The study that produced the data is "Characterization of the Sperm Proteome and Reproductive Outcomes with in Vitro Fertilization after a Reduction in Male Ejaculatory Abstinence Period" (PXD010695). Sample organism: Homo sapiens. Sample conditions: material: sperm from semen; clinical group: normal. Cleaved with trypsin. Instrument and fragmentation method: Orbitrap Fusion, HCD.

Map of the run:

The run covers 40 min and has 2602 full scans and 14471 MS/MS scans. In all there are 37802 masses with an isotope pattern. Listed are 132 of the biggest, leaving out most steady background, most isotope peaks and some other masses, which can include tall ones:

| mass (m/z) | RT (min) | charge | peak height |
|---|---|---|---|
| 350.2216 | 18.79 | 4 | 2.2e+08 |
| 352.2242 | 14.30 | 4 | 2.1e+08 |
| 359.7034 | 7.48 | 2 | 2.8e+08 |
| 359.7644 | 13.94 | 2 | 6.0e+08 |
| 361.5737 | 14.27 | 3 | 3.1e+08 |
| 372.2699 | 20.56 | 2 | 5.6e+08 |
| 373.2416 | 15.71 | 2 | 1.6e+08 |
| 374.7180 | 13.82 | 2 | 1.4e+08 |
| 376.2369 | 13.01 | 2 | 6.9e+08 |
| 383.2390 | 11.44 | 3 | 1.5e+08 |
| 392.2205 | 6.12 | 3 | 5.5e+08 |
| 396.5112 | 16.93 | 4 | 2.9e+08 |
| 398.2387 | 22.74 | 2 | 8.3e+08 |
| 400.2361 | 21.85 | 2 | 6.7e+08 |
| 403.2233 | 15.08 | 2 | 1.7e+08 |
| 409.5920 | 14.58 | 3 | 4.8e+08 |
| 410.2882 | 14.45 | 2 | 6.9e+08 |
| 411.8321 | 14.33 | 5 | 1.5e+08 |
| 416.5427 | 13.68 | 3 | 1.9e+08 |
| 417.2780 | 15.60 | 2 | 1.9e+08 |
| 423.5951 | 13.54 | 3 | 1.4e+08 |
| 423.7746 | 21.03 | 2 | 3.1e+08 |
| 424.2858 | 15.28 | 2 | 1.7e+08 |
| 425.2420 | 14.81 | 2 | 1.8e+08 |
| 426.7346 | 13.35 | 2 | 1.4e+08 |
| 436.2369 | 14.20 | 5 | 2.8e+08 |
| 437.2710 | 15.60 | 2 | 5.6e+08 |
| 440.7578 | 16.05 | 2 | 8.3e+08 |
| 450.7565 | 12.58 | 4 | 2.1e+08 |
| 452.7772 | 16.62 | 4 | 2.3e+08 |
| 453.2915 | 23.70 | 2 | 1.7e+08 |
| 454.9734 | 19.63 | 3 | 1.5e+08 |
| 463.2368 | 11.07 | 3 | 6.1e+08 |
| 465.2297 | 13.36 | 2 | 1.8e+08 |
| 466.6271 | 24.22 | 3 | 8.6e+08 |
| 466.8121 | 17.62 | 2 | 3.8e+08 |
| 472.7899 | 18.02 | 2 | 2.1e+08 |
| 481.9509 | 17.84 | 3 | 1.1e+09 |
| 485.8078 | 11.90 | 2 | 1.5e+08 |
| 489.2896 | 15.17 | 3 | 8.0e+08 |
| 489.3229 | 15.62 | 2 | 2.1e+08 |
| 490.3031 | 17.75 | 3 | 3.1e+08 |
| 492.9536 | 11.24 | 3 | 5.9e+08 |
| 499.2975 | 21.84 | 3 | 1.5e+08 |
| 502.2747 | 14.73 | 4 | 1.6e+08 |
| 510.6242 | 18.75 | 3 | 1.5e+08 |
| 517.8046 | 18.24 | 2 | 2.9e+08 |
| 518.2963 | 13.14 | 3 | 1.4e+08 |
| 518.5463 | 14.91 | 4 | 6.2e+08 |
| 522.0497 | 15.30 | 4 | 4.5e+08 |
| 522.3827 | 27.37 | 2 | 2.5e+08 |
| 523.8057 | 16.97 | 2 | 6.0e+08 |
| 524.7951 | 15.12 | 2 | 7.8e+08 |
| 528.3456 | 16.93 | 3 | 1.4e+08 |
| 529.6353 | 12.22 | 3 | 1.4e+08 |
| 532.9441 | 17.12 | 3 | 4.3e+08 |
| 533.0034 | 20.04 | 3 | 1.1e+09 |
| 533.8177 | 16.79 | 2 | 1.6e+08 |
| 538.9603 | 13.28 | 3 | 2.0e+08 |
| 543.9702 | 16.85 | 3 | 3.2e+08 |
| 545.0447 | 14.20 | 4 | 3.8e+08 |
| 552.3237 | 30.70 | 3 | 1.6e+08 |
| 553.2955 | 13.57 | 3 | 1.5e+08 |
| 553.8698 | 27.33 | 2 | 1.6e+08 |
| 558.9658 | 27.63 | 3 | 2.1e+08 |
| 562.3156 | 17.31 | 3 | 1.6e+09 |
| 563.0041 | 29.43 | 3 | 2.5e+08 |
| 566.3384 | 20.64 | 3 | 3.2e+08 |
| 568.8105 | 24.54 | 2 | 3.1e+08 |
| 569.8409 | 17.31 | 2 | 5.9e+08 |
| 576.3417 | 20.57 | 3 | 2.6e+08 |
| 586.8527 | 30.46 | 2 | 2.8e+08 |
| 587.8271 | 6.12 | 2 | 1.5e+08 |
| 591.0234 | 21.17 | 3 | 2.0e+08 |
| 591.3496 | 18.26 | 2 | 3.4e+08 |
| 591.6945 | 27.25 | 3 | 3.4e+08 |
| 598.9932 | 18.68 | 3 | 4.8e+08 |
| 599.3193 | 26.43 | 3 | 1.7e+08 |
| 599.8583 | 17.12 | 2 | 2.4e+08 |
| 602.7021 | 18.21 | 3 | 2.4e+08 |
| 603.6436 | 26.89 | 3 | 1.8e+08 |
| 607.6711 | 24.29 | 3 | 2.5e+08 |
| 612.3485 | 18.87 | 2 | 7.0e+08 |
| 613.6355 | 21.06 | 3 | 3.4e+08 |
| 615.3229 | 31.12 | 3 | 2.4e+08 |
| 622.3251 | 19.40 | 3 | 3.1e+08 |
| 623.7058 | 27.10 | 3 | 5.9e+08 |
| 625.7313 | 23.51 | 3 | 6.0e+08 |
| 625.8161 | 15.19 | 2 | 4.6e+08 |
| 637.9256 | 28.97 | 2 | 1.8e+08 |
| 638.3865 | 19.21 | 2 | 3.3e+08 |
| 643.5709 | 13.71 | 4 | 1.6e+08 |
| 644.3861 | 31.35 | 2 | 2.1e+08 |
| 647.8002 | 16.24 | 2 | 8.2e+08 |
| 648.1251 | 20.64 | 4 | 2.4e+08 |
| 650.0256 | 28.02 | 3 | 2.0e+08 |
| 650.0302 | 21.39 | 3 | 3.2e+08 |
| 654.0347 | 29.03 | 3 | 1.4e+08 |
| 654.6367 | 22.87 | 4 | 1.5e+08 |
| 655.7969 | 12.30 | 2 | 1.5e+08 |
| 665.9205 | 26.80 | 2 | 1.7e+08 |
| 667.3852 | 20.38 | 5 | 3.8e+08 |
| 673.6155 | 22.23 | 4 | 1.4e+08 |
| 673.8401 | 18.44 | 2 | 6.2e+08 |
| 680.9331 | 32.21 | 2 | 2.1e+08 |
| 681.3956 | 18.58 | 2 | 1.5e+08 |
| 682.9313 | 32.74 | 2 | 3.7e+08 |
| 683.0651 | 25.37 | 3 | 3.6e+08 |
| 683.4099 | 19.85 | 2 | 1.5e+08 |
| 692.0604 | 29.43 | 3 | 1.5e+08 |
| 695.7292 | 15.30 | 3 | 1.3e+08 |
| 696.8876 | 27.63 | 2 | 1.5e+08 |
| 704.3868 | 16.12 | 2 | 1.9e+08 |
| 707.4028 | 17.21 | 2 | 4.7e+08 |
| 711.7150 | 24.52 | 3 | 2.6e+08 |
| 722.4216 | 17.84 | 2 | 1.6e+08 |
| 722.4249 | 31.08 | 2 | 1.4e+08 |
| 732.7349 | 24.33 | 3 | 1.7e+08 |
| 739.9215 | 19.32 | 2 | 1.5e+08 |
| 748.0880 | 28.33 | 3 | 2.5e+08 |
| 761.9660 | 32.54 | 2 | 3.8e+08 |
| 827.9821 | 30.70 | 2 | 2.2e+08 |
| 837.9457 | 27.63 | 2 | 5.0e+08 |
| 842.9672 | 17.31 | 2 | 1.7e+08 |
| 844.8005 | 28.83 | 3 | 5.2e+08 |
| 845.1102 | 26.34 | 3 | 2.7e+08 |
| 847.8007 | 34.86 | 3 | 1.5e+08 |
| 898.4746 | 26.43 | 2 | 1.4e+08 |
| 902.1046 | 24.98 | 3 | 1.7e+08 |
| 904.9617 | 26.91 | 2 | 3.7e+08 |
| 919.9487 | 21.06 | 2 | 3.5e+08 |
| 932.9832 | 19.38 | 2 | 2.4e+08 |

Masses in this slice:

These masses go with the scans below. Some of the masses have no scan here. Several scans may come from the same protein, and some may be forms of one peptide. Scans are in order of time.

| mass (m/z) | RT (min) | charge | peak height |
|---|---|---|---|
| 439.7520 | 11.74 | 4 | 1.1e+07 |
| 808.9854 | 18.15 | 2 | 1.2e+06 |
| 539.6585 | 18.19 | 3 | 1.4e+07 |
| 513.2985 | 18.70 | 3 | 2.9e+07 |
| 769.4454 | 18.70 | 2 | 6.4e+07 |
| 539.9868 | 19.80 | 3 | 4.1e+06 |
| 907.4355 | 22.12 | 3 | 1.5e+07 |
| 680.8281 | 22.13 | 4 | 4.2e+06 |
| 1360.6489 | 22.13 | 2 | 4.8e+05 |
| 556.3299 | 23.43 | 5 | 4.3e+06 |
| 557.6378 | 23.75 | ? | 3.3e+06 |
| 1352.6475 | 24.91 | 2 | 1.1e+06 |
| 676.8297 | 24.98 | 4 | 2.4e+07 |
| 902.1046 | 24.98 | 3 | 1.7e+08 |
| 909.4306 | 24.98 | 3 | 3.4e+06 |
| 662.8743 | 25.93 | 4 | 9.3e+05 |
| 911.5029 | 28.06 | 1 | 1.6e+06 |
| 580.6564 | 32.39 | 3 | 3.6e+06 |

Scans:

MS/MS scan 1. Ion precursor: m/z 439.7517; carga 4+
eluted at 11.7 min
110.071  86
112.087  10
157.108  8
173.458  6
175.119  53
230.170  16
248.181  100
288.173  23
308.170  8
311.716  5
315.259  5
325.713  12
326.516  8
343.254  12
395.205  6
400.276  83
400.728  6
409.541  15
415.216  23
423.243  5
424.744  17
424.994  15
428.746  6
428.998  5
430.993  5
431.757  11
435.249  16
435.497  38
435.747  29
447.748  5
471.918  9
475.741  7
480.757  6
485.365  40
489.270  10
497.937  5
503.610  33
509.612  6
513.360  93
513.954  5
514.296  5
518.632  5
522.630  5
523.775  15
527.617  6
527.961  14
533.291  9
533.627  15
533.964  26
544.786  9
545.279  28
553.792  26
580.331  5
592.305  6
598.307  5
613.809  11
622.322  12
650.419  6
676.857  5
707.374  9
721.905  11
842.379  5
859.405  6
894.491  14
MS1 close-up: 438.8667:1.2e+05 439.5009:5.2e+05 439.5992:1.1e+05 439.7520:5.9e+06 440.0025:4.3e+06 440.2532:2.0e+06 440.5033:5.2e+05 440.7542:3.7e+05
Shortlist:
1) [TMT6plex]-LGIHEDSQN[Deamidated]RK[TMT6plex] (prob. 65%)
2) [TMT6plex]-LGIHEDSQ[Deamidated]NRK[TMT6plex] (prob. 15%)
3) something else (prob. 20%)
Too few site-determining ions to place the modification firmly.
Identified fragments under the best match:
  513.360 b3
  110.071 immonium H
  400.276 b2
  485.365 a3
  435.497 prec-17^4
  435.747 prec-17^4 iso1
  545.279 y7-17^2
  553.792 y7^2
  288.173 y5^3
  415.216 y8^3
  435.249 prec-18^4
  230.170 cleaved tag
  894.491 b6
  325.713 b4^2
  622.322 y8^2
  343.254 b1
  613.809 y8-17^2
  431.757 y5^2
  489.270 y6^2
  112.087 immonium R-17
  707.374 y10^2
  544.786 y7-18^2
  471.918 y10^3
  326.516 y6^3
  650.419 b4
  480.757 y6-17^2
  423.243 y5-17^2
  315.259 a1
  447.748 b6^2

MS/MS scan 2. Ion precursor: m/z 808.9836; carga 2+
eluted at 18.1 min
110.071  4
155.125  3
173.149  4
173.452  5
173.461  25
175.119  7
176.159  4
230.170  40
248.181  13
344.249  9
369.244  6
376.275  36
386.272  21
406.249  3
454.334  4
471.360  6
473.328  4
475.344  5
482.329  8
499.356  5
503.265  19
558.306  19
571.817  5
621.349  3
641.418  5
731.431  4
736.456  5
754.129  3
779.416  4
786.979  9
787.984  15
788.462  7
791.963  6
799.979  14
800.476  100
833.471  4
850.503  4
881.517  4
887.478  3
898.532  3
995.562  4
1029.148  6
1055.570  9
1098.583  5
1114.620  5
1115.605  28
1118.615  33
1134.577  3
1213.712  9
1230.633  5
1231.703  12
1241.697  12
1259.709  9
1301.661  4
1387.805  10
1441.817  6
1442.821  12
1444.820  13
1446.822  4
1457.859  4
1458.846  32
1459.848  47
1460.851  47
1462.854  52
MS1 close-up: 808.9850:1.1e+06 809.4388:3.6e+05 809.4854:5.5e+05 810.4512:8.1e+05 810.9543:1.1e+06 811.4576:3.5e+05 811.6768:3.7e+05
Shortlist:
1) [TMT6plex]-RIPGNNNFVK[TMT6plex] (prob. 99%)
Identified fragments:
  800.476 prec-17^2
  230.170 cleaved tag
  376.275 y1
  1118.615 y8
  386.272 b1
  799.979 prec-18^2
  1231.703 y9
  1241.697 b9
  482.329 b2-17
  471.360 a2
  571.817 b8^2
  499.356 b2
  475.344 y2
  736.456 y4
  850.503 y5
  995.562 b7
  833.471 y5-17
  881.517 b6
  621.349 b9^2

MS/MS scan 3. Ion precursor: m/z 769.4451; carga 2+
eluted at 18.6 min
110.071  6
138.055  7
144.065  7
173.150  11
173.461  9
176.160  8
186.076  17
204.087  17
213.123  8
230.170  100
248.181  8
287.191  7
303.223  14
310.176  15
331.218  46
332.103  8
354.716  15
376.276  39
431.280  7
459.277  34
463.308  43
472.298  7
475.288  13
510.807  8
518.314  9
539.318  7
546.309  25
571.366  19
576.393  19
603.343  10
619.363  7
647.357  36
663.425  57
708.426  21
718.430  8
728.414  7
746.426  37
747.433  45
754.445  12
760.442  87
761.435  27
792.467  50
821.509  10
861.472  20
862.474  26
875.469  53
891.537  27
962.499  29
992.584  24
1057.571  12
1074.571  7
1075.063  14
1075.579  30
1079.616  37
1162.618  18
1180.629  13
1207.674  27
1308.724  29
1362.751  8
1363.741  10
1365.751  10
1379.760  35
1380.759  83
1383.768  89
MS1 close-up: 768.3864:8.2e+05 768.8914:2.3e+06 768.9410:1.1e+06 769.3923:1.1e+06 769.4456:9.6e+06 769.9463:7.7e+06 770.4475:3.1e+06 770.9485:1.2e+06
Shortlist:
1) [TMT6plex]-TQSTVESLSK[TMT6plex] (prob. 99%)
Identified fragments:
  230.170 cleaved tag
  760.442 prec-18^2
  663.425 y4
  875.469 b6
  792.467 y5
  331.218 b1
  463.308 y2
  376.276 y1
  1079.616 y8
  746.426 b5
  647.357 b4
  459.277 b2
  1075.579 b8
  962.499 b7
  1207.674 y9
  891.537 y6
  546.309 b3
  992.584 y7
  576.393 y3
  1162.618 b9
  303.223 a1
  1057.571 b8-18
  518.314 a3
  718.430 a5
  728.414 b5-18
  619.363 a4
  431.280 a2

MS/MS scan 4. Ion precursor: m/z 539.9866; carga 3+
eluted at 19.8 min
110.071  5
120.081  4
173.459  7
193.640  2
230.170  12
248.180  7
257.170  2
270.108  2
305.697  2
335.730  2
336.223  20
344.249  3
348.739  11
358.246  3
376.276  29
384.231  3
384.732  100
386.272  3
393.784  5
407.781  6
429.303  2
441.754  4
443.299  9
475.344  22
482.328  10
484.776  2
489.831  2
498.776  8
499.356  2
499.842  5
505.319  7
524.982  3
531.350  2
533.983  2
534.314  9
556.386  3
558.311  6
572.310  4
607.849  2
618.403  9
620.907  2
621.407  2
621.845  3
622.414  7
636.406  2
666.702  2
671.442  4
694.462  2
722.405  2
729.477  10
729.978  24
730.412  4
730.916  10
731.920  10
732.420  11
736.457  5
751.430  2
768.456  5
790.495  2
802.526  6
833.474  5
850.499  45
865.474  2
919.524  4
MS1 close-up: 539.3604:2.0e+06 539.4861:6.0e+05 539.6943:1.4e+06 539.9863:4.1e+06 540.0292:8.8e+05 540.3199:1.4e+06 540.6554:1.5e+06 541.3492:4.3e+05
Against scan 2, the neutral mass is about 0.99 Da heavier. The peaks in common include scan 2's b1, b2, y1, y2, y4 and y5. Moved by the same mass, divided by the ion's charge: scan 2's b8^2 to 572.310, b9^2 to 621.845.
Shortlist:
1) [TMT6plex]-RIPGN[Deamidated]NNFVK[TMT6plex] (prob. 98%)
Identified fragments:
  384.732 b5^2
  850.499 y5
  376.276 y1
  475.344 y2
  230.170 cleaved tag
  482.328 b2-17
  534.314 prec-17^3
  498.776 b7^2
  622.414 y3
  736.457 y4
  833.474 y5-17
  768.456 b5
  120.081 immonium F
  572.310 b8^2
  441.754 b6^2
  386.272 b1
  621.845 b9^2
  533.983 prec-18^3
  636.406 b4-17
  193.640 b1^2
  270.108 int(PGN[Deamidated])
  865.474 b6-17
  751.430 b5-17
  499.356 b2

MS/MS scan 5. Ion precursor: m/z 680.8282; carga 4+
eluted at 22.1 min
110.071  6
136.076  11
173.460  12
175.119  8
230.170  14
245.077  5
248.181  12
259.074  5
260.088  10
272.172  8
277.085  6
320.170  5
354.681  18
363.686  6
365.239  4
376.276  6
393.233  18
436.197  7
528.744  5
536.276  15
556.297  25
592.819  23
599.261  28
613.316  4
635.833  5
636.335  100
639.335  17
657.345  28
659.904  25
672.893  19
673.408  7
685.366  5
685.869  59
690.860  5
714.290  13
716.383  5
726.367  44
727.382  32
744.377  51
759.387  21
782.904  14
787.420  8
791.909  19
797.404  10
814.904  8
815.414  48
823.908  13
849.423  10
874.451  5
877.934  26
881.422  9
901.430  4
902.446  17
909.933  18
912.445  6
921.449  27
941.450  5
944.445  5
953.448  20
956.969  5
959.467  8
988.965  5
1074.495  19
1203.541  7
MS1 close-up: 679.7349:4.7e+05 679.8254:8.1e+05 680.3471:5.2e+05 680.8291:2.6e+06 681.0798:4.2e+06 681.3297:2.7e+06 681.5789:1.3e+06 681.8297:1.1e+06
Shortlist:
1) [TMT6plex]-YYTSASGDEM[Oxidation]VSLK[TMT6plex]DYC[Carbamidomethyl]TR (prob. 99%)
Identified fragments:
  636.335 y8^2
  685.869 y9^2
  744.377 b4
  815.414 b5
  726.367 b4-18
  599.261 y4
  657.345 b3
  921.449 y14-64^2
  877.934 y13-64^2
  556.297 b2
  592.819 y7^2
  759.387 y10^2
  953.448 y14^2
  791.909 y11-64^2
  1074.495 b8
  909.933 y13^2
  393.233 b1
  902.446 b6
  639.335 b3-18
  536.276 y6^2
  230.170 cleaved tag
  823.908 y11^2
  714.290 y5
  136.076 immonium Y
  849.423 y12-64^2
  260.088 int(SGD)
  797.404 b5-18
  881.422 y12^2
  175.119 y1
  787.420 a5
  959.467 b7
  814.904 y11-18^2
  1203.541 b9
  436.197 y3
  673.408 int(SLK[TMT6plex]D)
  277.085 int(EM[Oxidation])
  716.383 a4
  988.965 y15^2
  956.969 y15-64^2
  944.445 y14-18^2
  941.450 b7-18
  245.077 int(DE)
  259.074 int(EM[Oxidation]-18)
  874.451 a6
  365.239 a1

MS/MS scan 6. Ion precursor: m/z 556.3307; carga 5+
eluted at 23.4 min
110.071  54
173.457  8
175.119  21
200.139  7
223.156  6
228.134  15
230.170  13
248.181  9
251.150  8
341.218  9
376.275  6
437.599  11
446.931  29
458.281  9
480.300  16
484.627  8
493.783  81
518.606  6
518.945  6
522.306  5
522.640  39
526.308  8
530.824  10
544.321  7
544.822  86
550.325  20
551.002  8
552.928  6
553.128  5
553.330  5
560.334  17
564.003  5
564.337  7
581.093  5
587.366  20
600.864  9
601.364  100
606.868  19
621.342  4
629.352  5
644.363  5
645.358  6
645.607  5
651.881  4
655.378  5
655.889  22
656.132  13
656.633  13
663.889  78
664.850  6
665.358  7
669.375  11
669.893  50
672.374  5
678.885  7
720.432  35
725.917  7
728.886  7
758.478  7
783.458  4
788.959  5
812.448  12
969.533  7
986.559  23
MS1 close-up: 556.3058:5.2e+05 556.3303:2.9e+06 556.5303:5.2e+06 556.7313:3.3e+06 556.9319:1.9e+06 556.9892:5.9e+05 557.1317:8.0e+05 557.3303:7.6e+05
Shortlist:
1) [TMT6plex]-LDSGK[TMT6plex]ELHINLIPNK[TMT6plex]QDR (prob. 99%)
Identified fragments:
  601.364 b7^2
  544.822 b6^2
  493.783 y6^2
  663.889 y9^2
  110.071 immonium H
  669.893 b8^2
  522.640 b10^3
  720.432 y10^2
  446.931 b8^3
  986.559 y6
  175.119 y1
  550.325 y7^2
  606.868 y8^2
  560.334 b11^3
  480.300 b5^2
  228.134 int(IN)
  230.170 cleaved tag
  812.448 int(PNK[TMT6plex]QD)
  341.218 int(INL)
  458.281 b2
  526.308 y11^3
  251.150 int(LH)
  484.627 b9^3
  564.337 y12^3 iso1
  200.139 int(IN-28)
  969.533 y6-17
  552.928 prec-17^5
  223.156 int(LH-28)
  553.330 prec-17^5 iso2
  655.378 y9-17^2
  788.959 y11^2
  564.003 y12^3
  553.128 prec-17^5 iso1
  783.458 b10^2

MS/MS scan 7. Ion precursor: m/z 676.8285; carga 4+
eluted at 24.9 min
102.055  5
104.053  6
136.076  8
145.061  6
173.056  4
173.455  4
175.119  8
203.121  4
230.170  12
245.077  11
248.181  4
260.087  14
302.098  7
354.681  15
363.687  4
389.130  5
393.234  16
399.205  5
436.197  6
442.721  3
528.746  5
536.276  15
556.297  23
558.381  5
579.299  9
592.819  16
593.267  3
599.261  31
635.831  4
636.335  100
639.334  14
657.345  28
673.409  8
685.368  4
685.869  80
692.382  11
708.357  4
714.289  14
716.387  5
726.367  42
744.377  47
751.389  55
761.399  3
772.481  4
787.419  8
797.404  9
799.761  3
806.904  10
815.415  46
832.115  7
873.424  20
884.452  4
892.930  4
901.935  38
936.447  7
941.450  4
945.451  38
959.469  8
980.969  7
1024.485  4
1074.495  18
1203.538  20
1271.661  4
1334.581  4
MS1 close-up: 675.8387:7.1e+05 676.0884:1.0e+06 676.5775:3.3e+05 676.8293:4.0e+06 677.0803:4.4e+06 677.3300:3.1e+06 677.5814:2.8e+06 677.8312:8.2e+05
Compared with scan 5, this peptide measures about 16.00 Da lighter. The peaks in common include that scan's y1, y3, y4, y5, y6^2, y7^2, y8^2 and y9^2. Moved by the same mass, divided by the ion's charge: that scan's y10^2 to 751.389, y12^2 to 873.424, y13^2 to 901.935, y14^2 to 945.451, y15^2 to 980.969.
Shortlist:
1) [TMT6plex]-YYTSASGDEMVSLK[TMT6plex]DYC[Carbamidomethyl]TR (prob. 99%)
Identified fragments:
  636.335 y8^2
  685.869 y9^2
  751.389 y10^2
  744.377 b4
  815.415 b5
  726.367 b4-18
  945.451 y14^2
  901.935 y13^2
  599.261 y4
  657.345 b3
  556.297 b2
  1203.538 b9
  873.424 y12^2
  1074.495 b8
  393.234 b1
  592.819 y7^2
  536.276 y6^2
  639.334 b3-18
  714.289 y5
  260.087 int(SGD)
  230.170 cleaved tag
  245.077 int(DE)
  806.904 y11-18^2
  797.404 b5-18
  673.409 int(SLK[TMT6plex]D)
  175.119 y1
  959.469 b7
  787.419 a5
  136.076 immonium Y
  980.969 y15^2
  936.447 y14-18^2
  302.098 int(GDE)
  104.053 immonium M
  145.061 int(SG)
  436.197 y3
  558.381 int(SLK[TMT6plex])
  102.055 immonium E
  389.130 int(SGDE)
  716.387 a4
  1271.661 y8
  1334.581 b10
  941.450 b7-18
  892.930 y13-18^2
  1024.485 y16^2
  173.056 int(GD)

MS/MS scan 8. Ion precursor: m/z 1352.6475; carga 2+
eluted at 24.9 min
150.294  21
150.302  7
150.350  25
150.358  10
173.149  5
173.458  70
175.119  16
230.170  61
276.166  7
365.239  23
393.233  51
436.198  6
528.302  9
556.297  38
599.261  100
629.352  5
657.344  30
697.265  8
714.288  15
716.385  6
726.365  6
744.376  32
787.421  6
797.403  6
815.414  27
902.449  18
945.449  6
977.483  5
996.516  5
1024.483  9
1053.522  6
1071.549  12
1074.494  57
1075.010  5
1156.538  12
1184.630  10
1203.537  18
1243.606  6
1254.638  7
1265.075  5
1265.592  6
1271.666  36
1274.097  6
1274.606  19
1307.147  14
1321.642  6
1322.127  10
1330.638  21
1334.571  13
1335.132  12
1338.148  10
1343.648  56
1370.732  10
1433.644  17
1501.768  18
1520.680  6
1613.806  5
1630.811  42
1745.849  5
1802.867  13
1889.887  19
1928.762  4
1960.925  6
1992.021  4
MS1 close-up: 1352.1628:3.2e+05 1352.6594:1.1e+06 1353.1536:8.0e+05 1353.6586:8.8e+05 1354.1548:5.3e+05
Same neutral mass as scan 7, at another charge and at about the same time. Recurring here: that scan's b10, y1, y3, y4, y5, y8, y14^2 and y16^2.
Shortlist:
1) [TMT6plex]-YYTSASGDEMVSLK[TMT6plex]DYC[Carbamidomethyl]TR (prob. 99%)
Identified fragments:
  599.261 y4
  230.170 cleaved tag
  1074.494 b8
  1343.648 prec-18^2
  393.233 b1
  1630.811 y11
  556.297 b2
  1271.666 y8
  744.376 b4
  657.344 b3
  815.414 b5
  365.239 a1
  1889.887 y14
  902.449 b6
  1501.768 y10
  1203.537 b9
  1433.644 b11
  175.119 y1
  714.288 y5
  1334.571 b10
  1802.867 y13
  1071.549 y6
  1156.538 y18^2
  1184.630 y7
  1370.732 y9
  1024.483 y16^2
  528.302 a2
  697.265 y5-17
  276.166 y2
  1254.638 y8-17
  1960.925 y15
  945.449 y14^2
  436.198 y3
  787.421 a5
  797.403 b5-18
  1520.680 b12
  1053.522 b15^2
  716.385 a4
  1265.592 b18^2
  726.365 b4-18
  1745.849 y12
  629.352 a3
  1075.010 y17^2

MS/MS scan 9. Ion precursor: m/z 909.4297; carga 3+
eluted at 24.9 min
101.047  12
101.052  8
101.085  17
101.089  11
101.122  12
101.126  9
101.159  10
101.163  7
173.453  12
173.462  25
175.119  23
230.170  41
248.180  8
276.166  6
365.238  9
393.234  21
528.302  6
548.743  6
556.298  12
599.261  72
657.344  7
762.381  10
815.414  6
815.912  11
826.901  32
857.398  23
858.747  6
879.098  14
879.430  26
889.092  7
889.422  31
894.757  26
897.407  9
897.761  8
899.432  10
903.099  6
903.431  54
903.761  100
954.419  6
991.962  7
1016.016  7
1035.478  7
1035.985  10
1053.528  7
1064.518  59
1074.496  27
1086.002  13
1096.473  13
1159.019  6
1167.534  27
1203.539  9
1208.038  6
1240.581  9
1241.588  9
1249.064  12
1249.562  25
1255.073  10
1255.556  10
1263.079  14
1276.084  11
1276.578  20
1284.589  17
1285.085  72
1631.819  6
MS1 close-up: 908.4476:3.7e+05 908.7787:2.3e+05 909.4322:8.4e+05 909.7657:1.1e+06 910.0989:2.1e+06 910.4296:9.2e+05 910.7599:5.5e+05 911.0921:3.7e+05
Shortlist: no reliable match

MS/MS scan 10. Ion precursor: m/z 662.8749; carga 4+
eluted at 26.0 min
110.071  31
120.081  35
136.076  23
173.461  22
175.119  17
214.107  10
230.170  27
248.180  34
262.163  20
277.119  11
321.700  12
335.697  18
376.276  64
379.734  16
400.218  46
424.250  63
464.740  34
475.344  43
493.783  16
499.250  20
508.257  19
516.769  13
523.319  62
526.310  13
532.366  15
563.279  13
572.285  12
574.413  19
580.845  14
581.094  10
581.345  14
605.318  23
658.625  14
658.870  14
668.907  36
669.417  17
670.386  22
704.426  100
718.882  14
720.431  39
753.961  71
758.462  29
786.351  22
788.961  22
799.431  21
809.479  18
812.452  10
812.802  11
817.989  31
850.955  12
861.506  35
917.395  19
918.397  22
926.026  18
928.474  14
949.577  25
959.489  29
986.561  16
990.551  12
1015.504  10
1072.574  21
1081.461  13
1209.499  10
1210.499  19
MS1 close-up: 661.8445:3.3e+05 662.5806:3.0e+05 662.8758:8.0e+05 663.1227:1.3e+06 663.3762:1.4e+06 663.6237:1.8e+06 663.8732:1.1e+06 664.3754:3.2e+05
Shortlist:
1) [TMT6plex]-LDSGK[Succinyl]ELHINLIPNK[TMT6plex]QDR (prob. 30%)
2) something else (prob. 70%)
Identified fragments:
  720.431 y10^2
  110.071 immonium H
  959.489 b6
  230.170 cleaved tag
  605.318 b8^2
  788.961 y11^2
  1072.574 b7
  175.119 y1
  493.783 y6^2
  986.561 y6
  658.625 prec-17^4
  658.870 prec-17^4 iso1
  718.882 b10^2
  526.310 y11^3

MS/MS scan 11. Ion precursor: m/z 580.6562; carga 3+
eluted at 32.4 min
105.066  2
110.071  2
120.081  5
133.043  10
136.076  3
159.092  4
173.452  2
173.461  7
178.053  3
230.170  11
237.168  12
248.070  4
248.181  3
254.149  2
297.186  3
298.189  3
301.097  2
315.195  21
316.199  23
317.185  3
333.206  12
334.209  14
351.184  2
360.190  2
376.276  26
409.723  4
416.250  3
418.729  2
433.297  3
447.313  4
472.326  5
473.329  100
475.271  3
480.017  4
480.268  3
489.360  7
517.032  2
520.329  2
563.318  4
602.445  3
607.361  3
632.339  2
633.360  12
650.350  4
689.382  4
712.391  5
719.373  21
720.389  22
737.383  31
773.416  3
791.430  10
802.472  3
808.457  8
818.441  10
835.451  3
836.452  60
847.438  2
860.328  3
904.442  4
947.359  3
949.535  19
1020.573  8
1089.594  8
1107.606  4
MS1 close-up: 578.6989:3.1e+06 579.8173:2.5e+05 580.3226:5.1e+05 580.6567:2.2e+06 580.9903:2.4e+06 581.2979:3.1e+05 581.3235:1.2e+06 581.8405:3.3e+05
Shortlist:
1) [TMT6plex]-WFSSVLASC[Carbamidomethyl]PK[TMT6plex] (prob. 99%)
Identified fragments:
  473.329 y2
  836.452 b5
  737.383 b4
  376.276 y1
  720.389 y4
  719.373 b4-18
  949.535 b6
  237.168 y2^2
  633.360 y3
  230.170 cleaved tag
  791.430 y5
  818.441 b5-18
  133.043 immonium C(cam)
  1020.573 b7
  808.457 a5
  1089.594 b8-18
  120.081 immonium F
  650.350 b3
  1107.606 b8
  159.092 immonium W
  563.318 b2
  248.070 int(SC[Carbamidomethyl])
  317.185 y3^2
  416.250 b1
  773.416 y5-18
  632.339 b3-18

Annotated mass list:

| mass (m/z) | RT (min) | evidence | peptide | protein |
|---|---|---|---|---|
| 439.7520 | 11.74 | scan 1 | [TMT6plex]-LGIHEDSQN[Deamidated]RK[TMT6plex] (site uncertain) | HSP90AA1 |
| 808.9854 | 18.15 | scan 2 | [TMT6plex]-RIPGNNNFVK[TMT6plex] | GK3 (or a close relative) |
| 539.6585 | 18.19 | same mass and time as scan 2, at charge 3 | [TMT6plex]-RIPGNNNFVK[TMT6plex] | GK3 (or a close relative) |
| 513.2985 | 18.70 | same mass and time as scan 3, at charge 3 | [TMT6plex]-TQSTVESLSK[TMT6plex] | GK3 (or a close relative) |
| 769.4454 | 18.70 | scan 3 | [TMT6plex]-TQSTVESLSK[TMT6plex] | GK3 (or a close relative) |
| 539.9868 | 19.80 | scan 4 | [TMT6plex]-RIPGN[Deamidated]NNFVK[TMT6plex] | GK3 (or a close relative) |
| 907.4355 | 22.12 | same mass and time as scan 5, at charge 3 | [TMT6plex]-YYTSASGDEM[Oxidation]VSLK[TMT6plex]DYC[Carbamidomethyl]TR | HSP90AA1 |
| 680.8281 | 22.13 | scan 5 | [TMT6plex]-YYTSASGDEM[Oxidation]VSLK[TMT6plex]DYC[Carbamidomethyl]TR | HSP90AA1 |
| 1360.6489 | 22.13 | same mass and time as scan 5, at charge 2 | [TMT6plex]-YYTSASGDEM[Oxidation]VSLK[TMT6plex]DYC[Carbamidomethyl]TR | HSP90AA1 |
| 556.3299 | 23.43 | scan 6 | [TMT6plex]-LDSGK[TMT6plex]ELHINLIPNK[TMT6plex]QDR | HSP90AA1 |
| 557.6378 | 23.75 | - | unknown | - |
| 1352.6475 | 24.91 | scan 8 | [TMT6plex]-YYTSASGDEMVSLK[TMT6plex]DYC[Carbamidomethyl]TR | HSP90AA1 |
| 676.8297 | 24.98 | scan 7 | [TMT6plex]-YYTSASGDEMVSLK[TMT6plex]DYC[Carbamidomethyl]TR | HSP90AA1 |
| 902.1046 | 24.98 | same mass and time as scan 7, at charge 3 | [TMT6plex]-YYTSASGDEMVSLK[TMT6plex]DYC[Carbamidomethyl]TR | HSP90AA1 |
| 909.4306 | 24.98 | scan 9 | unknown | - |
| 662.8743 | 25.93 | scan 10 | [TMT6plex]-LDSGK[Succinyl]ELHINLIPNK[TMT6plex]QDR (only a guess) | HSP90AA1, if the peptide is right |
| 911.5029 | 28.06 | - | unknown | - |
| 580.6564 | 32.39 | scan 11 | [TMT6plex]-WFSSVLASC[Carbamidomethyl]PK[TMT6plex] | TFAM |

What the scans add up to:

- Scans 1, 5, 6, 7 and 8: 3 peptides of Heat shock protein HSP 90-alpha (HSP90AA1, P07900). These scans cover residues 70-87, 447-457 and 465-483 of its 732 residues. Scan 10 may belong here too.
- Scans 2, 3 and 4: 2 peptides of Glycerol kinase 3 (GK3, Q14409). These scans cover residues 119-138 of its 553 residues. Each could also come from a close relative.